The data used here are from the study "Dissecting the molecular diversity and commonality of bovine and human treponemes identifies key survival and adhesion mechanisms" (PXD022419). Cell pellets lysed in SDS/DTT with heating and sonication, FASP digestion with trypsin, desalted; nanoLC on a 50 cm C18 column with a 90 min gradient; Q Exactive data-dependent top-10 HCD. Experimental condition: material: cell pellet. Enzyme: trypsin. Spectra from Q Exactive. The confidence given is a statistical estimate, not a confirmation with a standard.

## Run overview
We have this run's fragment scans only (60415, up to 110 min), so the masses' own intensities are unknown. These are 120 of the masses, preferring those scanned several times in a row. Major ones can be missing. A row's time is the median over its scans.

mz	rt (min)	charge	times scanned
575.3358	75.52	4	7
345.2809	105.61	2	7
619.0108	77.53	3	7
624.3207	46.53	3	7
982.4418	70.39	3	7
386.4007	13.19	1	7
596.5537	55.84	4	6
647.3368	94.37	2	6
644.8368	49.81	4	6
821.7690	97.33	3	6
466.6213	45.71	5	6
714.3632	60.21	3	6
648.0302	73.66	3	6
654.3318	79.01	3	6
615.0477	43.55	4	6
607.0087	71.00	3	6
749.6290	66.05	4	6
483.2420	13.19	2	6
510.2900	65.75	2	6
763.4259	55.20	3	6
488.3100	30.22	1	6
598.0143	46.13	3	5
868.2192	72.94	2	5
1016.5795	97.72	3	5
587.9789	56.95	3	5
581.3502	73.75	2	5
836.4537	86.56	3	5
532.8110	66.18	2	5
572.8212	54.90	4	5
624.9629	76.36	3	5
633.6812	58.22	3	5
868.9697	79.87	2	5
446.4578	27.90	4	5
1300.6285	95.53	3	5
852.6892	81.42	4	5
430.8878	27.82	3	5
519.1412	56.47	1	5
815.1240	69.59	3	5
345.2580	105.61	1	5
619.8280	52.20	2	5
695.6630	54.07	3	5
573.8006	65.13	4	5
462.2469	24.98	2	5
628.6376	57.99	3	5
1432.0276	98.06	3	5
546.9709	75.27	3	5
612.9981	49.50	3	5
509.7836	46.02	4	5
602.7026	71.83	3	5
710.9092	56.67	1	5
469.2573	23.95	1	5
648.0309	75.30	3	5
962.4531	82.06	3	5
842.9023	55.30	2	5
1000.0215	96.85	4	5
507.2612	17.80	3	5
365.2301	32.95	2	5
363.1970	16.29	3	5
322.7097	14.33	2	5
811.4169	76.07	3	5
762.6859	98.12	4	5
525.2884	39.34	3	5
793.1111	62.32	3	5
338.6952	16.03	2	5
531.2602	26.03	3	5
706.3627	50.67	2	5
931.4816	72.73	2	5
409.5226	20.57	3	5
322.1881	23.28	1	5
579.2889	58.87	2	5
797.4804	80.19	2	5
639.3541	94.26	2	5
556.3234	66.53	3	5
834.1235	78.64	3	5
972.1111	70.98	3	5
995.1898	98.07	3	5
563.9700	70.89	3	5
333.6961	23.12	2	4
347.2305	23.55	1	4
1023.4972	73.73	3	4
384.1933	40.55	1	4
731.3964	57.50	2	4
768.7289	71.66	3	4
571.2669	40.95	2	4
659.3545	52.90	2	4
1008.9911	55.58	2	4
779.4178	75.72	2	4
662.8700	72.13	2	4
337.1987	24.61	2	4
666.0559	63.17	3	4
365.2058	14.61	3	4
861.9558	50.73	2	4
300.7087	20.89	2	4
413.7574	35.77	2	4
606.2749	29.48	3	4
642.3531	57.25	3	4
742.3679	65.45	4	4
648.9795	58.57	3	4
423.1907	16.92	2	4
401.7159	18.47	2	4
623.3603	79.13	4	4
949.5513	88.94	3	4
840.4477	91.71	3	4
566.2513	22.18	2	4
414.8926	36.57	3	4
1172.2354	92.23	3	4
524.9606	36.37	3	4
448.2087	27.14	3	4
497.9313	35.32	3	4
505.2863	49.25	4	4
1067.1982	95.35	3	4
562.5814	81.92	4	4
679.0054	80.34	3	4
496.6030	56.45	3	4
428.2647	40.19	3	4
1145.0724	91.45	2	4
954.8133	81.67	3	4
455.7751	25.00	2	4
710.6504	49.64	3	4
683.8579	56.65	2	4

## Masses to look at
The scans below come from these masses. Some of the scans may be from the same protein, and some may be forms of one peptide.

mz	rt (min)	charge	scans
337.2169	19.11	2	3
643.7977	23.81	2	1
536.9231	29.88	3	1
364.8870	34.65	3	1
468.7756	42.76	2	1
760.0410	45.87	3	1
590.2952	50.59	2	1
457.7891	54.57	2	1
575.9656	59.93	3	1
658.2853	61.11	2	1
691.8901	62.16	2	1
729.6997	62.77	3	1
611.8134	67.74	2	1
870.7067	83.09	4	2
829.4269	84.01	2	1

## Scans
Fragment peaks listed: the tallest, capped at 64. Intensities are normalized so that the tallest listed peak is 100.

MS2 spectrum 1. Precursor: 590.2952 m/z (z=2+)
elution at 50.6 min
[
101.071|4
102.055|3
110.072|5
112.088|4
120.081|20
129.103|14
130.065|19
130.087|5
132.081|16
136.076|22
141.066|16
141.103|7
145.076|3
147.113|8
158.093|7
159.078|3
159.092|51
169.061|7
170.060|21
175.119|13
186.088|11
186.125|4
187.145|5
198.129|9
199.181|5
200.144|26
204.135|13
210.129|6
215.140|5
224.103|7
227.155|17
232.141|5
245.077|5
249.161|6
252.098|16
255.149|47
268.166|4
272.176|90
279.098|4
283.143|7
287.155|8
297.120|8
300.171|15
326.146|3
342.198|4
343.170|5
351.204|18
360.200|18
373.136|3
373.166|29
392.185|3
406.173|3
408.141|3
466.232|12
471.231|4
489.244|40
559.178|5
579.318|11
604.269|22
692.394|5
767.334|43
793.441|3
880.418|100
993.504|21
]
What it could be:
* WILYDEQGR (0.99)
Protein: Methyltransferase domain protein (TPHV1_20091, A0A0B7GSH8, Treponema phagedenis)
Ions assigned:
* 175.119 = y1+
* 232.141 = y2+
* 360.200 = y3+
* 489.244 = y4+
* 604.269 = y5+
* 767.334 = y6+
* 880.418 = y7+
* 993.504 = y8+
* 300.171 = b2+
* 158.093 = y1-NH3+
* 343.170 = y3-NH3+
* 471.231 = y4-H2O+
* 272.176 = a2+
* 186.088 = internal-QG
* 245.077 = internal-DE
* 279.098 = internal-YD
* 373.136 = internal-DEQ
* 392.185 = internal-LYD
* 408.141 = internal-YDE
* 101.071 = imm(Q)
* 102.055 = imm(E)
* 112.088 = imm(R-NH3)
* 136.076 = imm(Y)
* 159.092 = imm(W)

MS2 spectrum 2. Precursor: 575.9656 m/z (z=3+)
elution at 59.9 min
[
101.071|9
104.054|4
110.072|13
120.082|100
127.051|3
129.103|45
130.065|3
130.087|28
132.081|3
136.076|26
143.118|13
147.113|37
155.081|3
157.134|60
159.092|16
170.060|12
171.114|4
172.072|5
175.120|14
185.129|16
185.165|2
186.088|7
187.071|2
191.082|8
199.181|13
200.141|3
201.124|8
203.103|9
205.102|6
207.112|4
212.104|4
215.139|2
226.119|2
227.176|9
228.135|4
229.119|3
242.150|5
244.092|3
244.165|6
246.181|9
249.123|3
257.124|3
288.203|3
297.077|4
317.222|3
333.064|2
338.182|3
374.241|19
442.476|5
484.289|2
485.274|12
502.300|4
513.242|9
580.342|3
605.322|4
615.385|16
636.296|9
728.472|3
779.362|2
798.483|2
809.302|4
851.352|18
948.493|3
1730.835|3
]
What it could be: unassigned

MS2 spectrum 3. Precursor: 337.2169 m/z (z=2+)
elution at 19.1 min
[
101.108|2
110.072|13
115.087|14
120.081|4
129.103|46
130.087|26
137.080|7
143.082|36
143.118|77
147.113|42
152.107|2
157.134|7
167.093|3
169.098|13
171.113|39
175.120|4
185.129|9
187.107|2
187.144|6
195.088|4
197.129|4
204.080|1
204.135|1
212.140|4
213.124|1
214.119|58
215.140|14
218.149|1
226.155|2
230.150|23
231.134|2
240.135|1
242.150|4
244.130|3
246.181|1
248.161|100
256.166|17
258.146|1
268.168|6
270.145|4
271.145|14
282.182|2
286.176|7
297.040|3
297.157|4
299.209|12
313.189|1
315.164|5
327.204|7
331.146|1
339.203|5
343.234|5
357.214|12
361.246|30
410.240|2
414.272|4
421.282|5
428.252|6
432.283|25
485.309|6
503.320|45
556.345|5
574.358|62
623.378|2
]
What it could be:
* VAAALTK (0.99)
Protein: Hemoglobin subunit alpha (HBA, P01966, Bos taurus) (or a close relative), a common contaminant
Ions assigned:
* 147.113 = y1+
* 248.161 = y2+
* 361.246 = y3+
* 432.283 = y4+
* 503.320 = y5+
* 574.358 = y6+
* 171.113 = b2+
* 242.150 = b3+
* 313.189 = b4+
* 129.103 = y1-H2O+
* 130.087 = y1-NH3+
* 230.150 = y2-H2O+
* 231.134 = y2-NH3+
* 343.234 = y3-H2O+
* 414.272 = y4-H2O+
* 485.309 = y5-H2O+
* 556.345 = y6-H2O+
* 143.118 = a2+
* 115.087 = internal-AA-CO
* 143.082 = internal-AA
* 157.134 = internal-AL-CO
* 185.129 = internal-AL
* 187.144 = internal-LT-CO
* 197.129 = internal-LT-H2O
* 214.119 = internal-AAA
* 215.140 = internal-LT
* 256.166 = internal-AAL
* 268.168 = internal-ALT-H2O
* 286.176 = internal-ALT
* 327.204 = internal-AAAL
* 357.214 = internal-AALT
* 101.108 = imm(K)

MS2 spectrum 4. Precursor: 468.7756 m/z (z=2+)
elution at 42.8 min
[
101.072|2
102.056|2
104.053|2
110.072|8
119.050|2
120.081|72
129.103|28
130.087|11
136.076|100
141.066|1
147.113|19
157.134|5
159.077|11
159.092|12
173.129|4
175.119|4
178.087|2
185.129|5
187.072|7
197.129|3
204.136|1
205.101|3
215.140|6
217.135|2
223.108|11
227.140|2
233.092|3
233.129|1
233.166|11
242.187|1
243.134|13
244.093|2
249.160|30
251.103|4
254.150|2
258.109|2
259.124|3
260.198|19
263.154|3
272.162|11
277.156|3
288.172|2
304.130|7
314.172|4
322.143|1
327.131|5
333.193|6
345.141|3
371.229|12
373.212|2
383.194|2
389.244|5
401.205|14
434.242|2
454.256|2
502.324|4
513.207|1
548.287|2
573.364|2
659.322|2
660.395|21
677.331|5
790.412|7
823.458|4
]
What it could be:
* LYSAIELK (0.99)
Protein: Methyltransferase domain protein (TPHV1_20091, A0A0B7GSH8, Treponema phagedenis)
Ions assigned:
* 147.113 = y1+
* 260.198 = y2+
* 389.244 = y3+
* 502.324 = y4+
* 573.364 = y5+
* 660.395 = y6+
* 823.458 = y7+
* 277.156 = b2+
* 129.103 = y1-H2O+
* 130.087 = y1-NH3+
* 242.187 = y2-H2O+
* 371.229 = y3-H2O+
* 249.160 = a2+
* 141.066 = internal-SA-H2O
* 157.134 = internal-AI-CO
* 159.077 = internal-SA
* 185.129 = internal-AI
* 215.140 = internal-IE-CO
* 223.108 = internal-YS-CO
* 233.092 = internal-YS-H2O
* 243.134 = internal-IE
* 251.103 = internal-YS
* 254.150 = internal-SAI-H2O
* 272.162 = internal-SAI
* 304.130 = internal-YSA-H2O
* 314.172 = internal-AIE
* 322.143 = internal-YSA
* 401.205 = internal-SAIE
* 102.056 = imm(E)
* 136.076 = imm(Y)
Looks chimeric with: FLENTWK, charge 2, m/z 469.24; its peaks: y2+ 333.193, y3+ 434.242, y4+ 548.287, y5+ 677.331, y6+ 790.412

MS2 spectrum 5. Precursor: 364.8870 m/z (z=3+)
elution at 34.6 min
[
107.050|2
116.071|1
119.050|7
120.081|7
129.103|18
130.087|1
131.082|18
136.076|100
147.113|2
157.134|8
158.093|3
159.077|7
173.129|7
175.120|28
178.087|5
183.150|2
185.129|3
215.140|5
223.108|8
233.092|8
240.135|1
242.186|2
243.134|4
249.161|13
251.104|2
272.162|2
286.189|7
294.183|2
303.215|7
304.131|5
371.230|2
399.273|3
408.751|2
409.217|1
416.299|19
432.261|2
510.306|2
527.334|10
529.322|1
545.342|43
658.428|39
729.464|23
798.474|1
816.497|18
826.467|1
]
Relative to scan 4, the neutral mass is about 156.10 Da heavier. Shifted by that mass: that scan's y1+ to 303.215 (y2+ here), y2+ to 416.299 (y3+ here), y3+ to 545.342 (y4+ here), y4+ to 658.428 (y5+ here), y5+ to 729.464 (y6+ here).
What it could be:
* LYSAIELKR (0.99)
Protein: Methyltransferase domain protein (TPHV1_20091, A0A0B7GSH8, Treponema phagedenis)
Ions assigned:
* 175.120 = y1+
* 303.215 = y2+
* 416.299 = y3+
* 545.342 = y4+
* 658.428 = y5+
* 729.464 = y6+
* 816.497 = y7+
* 408.751 = y7++
* 158.093 = y1-NH3+
* 286.189 = y2-NH3+
* 399.273 = y3-NH3+
* 527.334 = y4-H2O+
* 249.161 = a2+
* 131.082 = internal-SA-CO
* 157.134 = internal-AI-CO
* 159.077 = internal-SA
* 185.129 = internal-AI
* 215.140 = internal-IE-CO
* 223.108 = internal-YS-CO
* 233.092 = internal-YS-H2O
* 242.186 = internal-LK
* 243.134 = internal-IE
* 251.104 = internal-YS
* 272.162 = internal-SAI
* 371.230 = internal-ELK
* 136.076 = imm(Y)

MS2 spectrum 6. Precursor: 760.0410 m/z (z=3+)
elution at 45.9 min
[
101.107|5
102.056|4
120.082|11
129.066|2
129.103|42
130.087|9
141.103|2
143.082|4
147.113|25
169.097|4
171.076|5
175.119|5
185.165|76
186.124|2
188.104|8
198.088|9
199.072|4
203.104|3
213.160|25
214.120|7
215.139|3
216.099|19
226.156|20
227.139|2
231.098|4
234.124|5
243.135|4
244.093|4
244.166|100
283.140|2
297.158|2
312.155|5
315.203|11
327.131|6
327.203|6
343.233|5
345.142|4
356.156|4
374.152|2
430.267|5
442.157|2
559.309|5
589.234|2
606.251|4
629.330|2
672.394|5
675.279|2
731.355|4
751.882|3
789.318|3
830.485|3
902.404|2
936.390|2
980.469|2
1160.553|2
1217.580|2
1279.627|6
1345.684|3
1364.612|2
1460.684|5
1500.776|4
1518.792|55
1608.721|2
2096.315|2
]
What it could be: unassigned

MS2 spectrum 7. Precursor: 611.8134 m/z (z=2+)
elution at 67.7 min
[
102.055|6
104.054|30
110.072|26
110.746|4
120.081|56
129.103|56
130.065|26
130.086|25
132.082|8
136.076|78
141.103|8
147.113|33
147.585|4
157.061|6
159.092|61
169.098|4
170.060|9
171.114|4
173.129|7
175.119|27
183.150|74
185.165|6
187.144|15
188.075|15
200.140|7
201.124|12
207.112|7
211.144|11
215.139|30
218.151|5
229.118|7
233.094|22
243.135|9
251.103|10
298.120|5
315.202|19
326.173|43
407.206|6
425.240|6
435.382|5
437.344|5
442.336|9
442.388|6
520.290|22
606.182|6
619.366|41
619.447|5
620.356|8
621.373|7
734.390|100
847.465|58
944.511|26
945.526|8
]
What it could be:
* YDPLDVLTMR (0.99)
Protein: a variant or close relative of TonB-dependent receptor (HMPREF9195_01550, A0AA87NL83, Treponema medium)
Ions assigned:
* 175.119 = y1+
* 407.206 = y3+
* 520.290 = y4+
* 619.366 = y5+
* 734.390 = y6+
* 847.465 = y7+
* 944.511 = y8+
* 251.103 = a2+
* 326.173 = internal-DPL
* 425.240 = internal-PLDV
* 104.054 = imm(M)
* 136.076 = imm(Y)

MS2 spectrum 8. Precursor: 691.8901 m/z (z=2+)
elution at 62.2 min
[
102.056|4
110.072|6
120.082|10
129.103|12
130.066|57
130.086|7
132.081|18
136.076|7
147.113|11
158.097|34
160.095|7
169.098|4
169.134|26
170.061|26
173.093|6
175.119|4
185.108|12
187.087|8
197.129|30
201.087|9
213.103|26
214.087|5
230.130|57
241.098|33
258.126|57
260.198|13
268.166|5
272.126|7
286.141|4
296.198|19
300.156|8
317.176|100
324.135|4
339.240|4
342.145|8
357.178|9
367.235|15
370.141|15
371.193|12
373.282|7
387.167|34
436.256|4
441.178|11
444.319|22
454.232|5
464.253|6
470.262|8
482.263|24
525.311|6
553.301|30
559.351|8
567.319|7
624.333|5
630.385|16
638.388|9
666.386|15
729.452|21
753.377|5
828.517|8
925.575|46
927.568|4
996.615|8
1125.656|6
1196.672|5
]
What it could be:
* WAEAPVVADALLK (0.99)
Protein: Methyltransferase domain protein (TPHV1_20091, A0A0B7GSH8, Treponema phagedenis)
Ions assigned:
* 147.113 = y1+
* 260.198 = y2+
* 373.282 = y3+
* 444.319 = y4+
* 559.351 = y5+
* 630.385 = y6+
* 729.452 = y7+
* 828.517 = y8+
* 925.575 = y9+
* 996.615 = y10+
* 1125.656 = y11+
* 258.126 = b2+
* 387.167 = b3+
* 129.103 = y1-H2O+
* 130.086 = y1-NH3+
* 230.130 = a2+
* 268.166 = internal-APV
* 272.126 = internal-AEA
* 286.141 = internal-VAD
* 296.198 = internal-PVV
* 300.156 = internal-DAL
* 357.178 = internal-VADA
* 367.235 = internal-APVV
* 371.193 = internal-ADAL
* 482.263 = internal-PVVAD
* 553.301 = internal-PVVADA
* 102.056 = imm(E)

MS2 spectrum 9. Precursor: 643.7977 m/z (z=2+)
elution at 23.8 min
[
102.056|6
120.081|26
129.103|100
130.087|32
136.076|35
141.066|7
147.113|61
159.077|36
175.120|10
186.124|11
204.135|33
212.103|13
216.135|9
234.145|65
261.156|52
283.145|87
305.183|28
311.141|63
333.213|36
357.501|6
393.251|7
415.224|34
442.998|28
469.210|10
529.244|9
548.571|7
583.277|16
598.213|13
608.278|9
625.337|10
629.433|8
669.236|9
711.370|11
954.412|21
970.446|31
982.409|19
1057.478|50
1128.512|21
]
What it could be:
* ASASGSDALAETGK with a sodium ion in place of a proton (+21.982 Da); the site is not settled (0.90)
Protein: a variant or close relative of V-ATPase proteolipid subunit C-like domain-containing protein (HMPREF9195_00227, A0AA87TFG6, Treponema medium)
Ions assigned:
* 147.113 = y1+
* 204.135 = y2+
* 305.183 = y3+
* 970.446 = y10+
* 1057.478 = y11+
* 529.244 = y11++
* 1128.512 = y12+
* 608.278 = y13++
* 159.077 = b2+
* 598.213 = b7+
* 982.409 = b11+
* 129.103 = y1-H2O+
* 130.087 = y1-NH3+
* 186.124 = y2-H2O+
* 141.066 = b2-H2O+
* 212.103 = b3-H2O+
* 954.412 = a11+
* 102.056 = imm(E)

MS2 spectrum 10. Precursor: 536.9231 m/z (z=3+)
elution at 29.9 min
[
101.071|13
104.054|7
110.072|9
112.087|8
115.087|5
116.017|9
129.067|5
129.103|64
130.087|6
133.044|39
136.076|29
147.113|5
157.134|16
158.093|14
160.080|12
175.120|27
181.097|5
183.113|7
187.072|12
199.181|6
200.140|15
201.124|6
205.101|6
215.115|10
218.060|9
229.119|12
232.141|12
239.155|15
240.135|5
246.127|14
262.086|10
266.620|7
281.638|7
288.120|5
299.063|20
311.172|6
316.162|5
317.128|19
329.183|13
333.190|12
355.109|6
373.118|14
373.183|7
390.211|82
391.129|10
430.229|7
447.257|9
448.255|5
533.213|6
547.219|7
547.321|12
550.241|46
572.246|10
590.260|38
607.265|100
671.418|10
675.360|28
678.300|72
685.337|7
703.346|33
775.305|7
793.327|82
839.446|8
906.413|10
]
What it could be:
* AKETC(cam)ILDAGC(cam)GTGR (0.99)
Protein: Methyltransferase domain protein (TPHV1_20091, A0A0B7GSH8, Treponema phagedenis)
Ions assigned:
* 175.120 = y1+
* 232.141 = y2+
* 333.190 = y3+
* 390.211 = y4+
* 550.241 = y5+
* 607.265 = y6+
* 678.300 = y7+
* 793.327 = y8+
* 906.413 = y9+
* 200.140 = b2+
* 329.183 = b3+
* 430.229 = b4+
* 590.260 = b5+
* 703.346 = b6+
* 158.093 = y1-NH3+
* 215.115 = y2-NH3+
* 316.162 = y3-NH3+
* 373.183 = y4-NH3+
* 533.213 = y5-NH3+
* 266.620 = y5-H2O++
* 183.113 = b2-NH3+
* 311.172 = b3-H2O+
* 572.246 = b5-H2O+
* 685.337 = b6-H2O+
* 101.071 = internal-AG-CO
* 129.067 = internal-AG
* 187.072 = internal-DA
* 201.124 = internal-LD-CO
* 218.060 = internal-GC(cam)
* 229.119 = internal-LD
* 262.086 = internal-TC(cam)
* 373.118 = internal-ETC(cam)-H2O
* 391.129 = internal-ETC(cam)
* 112.087 = imm(R-NH3)
* 133.044 = imm(C(cam))

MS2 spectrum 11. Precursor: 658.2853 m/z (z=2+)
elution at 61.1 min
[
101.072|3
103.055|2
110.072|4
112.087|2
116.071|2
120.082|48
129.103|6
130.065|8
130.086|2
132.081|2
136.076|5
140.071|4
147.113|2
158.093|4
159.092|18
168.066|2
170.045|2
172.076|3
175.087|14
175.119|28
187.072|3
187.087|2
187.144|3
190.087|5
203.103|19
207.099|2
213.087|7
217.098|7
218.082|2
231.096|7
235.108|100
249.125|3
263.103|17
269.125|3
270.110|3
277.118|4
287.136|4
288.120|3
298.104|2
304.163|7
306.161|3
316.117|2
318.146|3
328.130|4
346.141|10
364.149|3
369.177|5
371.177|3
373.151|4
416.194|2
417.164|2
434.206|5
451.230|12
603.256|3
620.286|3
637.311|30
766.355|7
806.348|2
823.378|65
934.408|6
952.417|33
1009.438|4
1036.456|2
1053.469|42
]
What it could be:
* DFTEGEWFER (0.99)
Protein: Methyltransferase domain protein (TPHV1_20091, A0A0B7GSH8, Treponema phagedenis)
Ions assigned:
* 175.119 = y1+
* 304.163 = y2+
* 451.230 = y3+
* 637.311 = y4+
* 766.355 = y5+
* 823.378 = y6+
* 952.417 = y7+
* 1053.469 = y8+
* 263.103 = b2+
* 364.149 = b3+
* 158.093 = y1-NH3+
* 287.136 = y2-NH3+
* 434.206 = y3-NH3+
* 620.286 = y4-NH3+
* 806.348 = y6-NH3+
* 934.408 = y7-H2O+
* 346.141 = b3-H2O+
* 235.108 = a2+
* 187.072 = internal-EG
* 203.103 = internal-TE-CO
* 213.087 = internal-TE-H2O
* 231.096 = internal-TE
* 249.125 = internal-FT
* 270.110 = internal-TEG-H2O
* 277.118 = internal-FE
* 288.120 = internal-TEG
* 298.104 = internal-EGE-H2O
* 316.117 = internal-EGE
* 373.151 = internal-GEW
* 417.164 = internal-TEGE
* 112.087 = imm(R-NH3)
* 120.082 = imm(F)
* 159.092 = imm(W)

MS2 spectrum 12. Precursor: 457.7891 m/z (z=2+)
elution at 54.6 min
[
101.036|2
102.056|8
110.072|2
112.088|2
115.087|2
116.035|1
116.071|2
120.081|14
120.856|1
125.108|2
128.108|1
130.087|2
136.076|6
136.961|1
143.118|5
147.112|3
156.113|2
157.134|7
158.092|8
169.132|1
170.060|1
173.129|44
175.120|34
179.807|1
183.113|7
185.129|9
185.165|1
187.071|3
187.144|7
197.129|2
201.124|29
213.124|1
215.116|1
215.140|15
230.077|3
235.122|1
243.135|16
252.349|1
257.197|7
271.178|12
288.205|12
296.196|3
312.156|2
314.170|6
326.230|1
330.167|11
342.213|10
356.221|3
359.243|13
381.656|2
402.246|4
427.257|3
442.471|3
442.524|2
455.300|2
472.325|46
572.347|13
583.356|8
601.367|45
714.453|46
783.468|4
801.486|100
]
What it could be:
* ISLELALR (0.99)
Protein: Methyltransferase domain protein (TPHV1_20091, A0A0B7GSH8, Treponema phagedenis)
Ions assigned:
* 175.120 = y1+
* 288.205 = y2+
* 359.243 = y3+
* 472.325 = y4+
* 601.367 = y5+
* 714.453 = y6+
* 801.486 = y7+
* 201.124 = b2+
* 158.092 = y1-NH3+
* 271.178 = y2-NH3+
* 342.213 = y3-NH3+
* 455.300 = y4-NH3+
* 583.356 = y5-H2O+
* 783.468 = y7-H2O+
* 183.113 = b2-H2O+
* 296.196 = b3-H2O+
* 173.129 = a2+
* 157.134 = internal-LA-CO
* 185.129 = internal-LA
* 215.140 = internal-LE-CO
* 243.135 = internal-LE
* 312.156 = internal-SLE-H2O
* 314.170 = internal-ELA
* 330.167 = internal-SLE
* 356.221 = internal-LEL
* 427.257 = internal-LELA
* 102.056 = imm(E)
* 112.088 = imm(R-NH3)

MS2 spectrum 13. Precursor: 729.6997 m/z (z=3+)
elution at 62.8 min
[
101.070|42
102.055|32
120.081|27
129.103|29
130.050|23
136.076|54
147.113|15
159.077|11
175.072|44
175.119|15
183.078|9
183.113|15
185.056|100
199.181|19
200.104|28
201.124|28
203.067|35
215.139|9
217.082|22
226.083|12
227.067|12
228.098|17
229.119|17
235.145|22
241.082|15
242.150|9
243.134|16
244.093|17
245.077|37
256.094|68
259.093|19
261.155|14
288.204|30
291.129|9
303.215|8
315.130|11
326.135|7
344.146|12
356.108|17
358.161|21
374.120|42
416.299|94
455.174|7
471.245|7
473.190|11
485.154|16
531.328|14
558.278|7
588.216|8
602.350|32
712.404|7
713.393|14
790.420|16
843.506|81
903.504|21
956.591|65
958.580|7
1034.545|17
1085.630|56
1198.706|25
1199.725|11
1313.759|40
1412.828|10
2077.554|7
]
What it could be:
* DSAQDEEVDIELIQADLRK (0.99)
Protein: Methyltransferase domain protein (TPHV1_20091, A0A0B7GSH8, Treponema phagedenis)
Ions assigned:
* 147.113 = y1+
* 303.215 = y2+
* 416.299 = y3+
* 531.328 = y4+
* 843.506 = y7+
* 956.591 = y8+
* 1085.630 = y9+
* 1198.706 = y10+
* 1313.759 = y11+
* 1412.828 = y12+
* 203.067 = b2+
* 129.103 = y1-H2O+
* 712.404 = y6-H2O+
* 713.393 = y6-NH3+
* 185.056 = b2-H2O+
* 256.094 = b3-H2O+
* 175.072 = a2+
* 159.077 = internal-SA
* 200.104 = internal-AQ
* 201.124 = internal-EV-CO
* 215.139 = internal-IE-CO
* 217.082 = internal-DE-CO
* 227.067 = internal-DE-H2O
* 229.119 = internal-EV
* 241.082 = internal-EE-H2O
* 242.150 = internal-IQ
* 243.134 = internal-IE
* 244.093 = internal-QD
* 245.077 = internal-DE
* 259.093 = internal-EE
* 315.130 = internal-AQD
* 326.135 = internal-EVD-H2O
* 344.146 = internal-EVD
* 356.108 = internal-DEE-H2O
* 358.161 = internal-EEV
* 374.120 = internal-DEE
* 471.245 = internal-DIEL
* 473.190 = internal-DEEV
* 101.070 = imm(Q)
* 102.055 = imm(E)

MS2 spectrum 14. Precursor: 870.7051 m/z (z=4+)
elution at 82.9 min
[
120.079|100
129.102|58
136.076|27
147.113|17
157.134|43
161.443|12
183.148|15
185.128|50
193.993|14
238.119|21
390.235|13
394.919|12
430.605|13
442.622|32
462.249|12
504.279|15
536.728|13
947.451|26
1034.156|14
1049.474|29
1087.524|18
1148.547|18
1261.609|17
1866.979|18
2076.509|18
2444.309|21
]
What it could be: no confident match

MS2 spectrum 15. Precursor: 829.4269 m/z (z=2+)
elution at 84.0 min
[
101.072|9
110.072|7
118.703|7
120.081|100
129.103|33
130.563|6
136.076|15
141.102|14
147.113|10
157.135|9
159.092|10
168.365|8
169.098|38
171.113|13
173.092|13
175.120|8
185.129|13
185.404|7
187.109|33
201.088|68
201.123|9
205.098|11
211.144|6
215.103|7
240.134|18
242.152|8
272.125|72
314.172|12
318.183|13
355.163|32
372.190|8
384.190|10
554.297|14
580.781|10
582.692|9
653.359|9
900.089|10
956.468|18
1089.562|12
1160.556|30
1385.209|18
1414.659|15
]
What it could be: no reliable match

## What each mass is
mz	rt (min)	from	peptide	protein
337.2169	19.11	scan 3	VAAALTK	HBA of Bos taurus (or a close relative), a contaminant
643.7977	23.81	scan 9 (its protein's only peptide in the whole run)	ASASGSDALAETGK + a sodium ion in place of a proton (+21.982 Da) (site open)	a variant or close relative of V-ATPase proteolipid subunit C-like domain-containing protein (A0AA87TFG6) (rests on one peptide)
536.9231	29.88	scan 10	AKETC(cam)ILDAGC(cam)GTGR	Methyltransferase domain protein (A0A0B7GSH8)
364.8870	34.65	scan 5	LYSAIELKR	Methyltransferase domain protein (A0A0B7GSH8)
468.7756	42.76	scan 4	LYSAIELK	Methyltransferase domain protein (A0A0B7GSH8)
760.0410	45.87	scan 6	not assigned	-
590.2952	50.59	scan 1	WILYDEQGR	Methyltransferase domain protein (A0A0B7GSH8)
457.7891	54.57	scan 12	ISLELALR	Methyltransferase domain protein (A0A0B7GSH8)
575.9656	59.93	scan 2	not assigned	-
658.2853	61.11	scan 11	DFTEGEWFER	Methyltransferase domain protein (A0A0B7GSH8)
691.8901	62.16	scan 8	WAEAPVVADALLK	Methyltransferase domain protein (A0A0B7GSH8)
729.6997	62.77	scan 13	DSAQDEEVDIELIQADLRK	Methyltransferase domain protein (A0A0B7GSH8)
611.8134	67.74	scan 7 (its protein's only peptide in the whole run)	YDPLDVLTMR	a variant or close relative of TonB-dependent receptor (A0AA87NL83) (rests on one peptide)
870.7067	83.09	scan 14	not assigned	-
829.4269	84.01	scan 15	not assigned	-

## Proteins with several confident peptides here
- Scans 1, 4, 5, 8, 10, 11, 12 and 13: 8 peptides of Methyltransferase domain protein (TPHV1_20091, A0A0B7GSH8, Treponema phagedenis). These scans cover residues 49-61, 70-92, 111-129, 185-194, 216-224 and 234-242 of its 276 residues.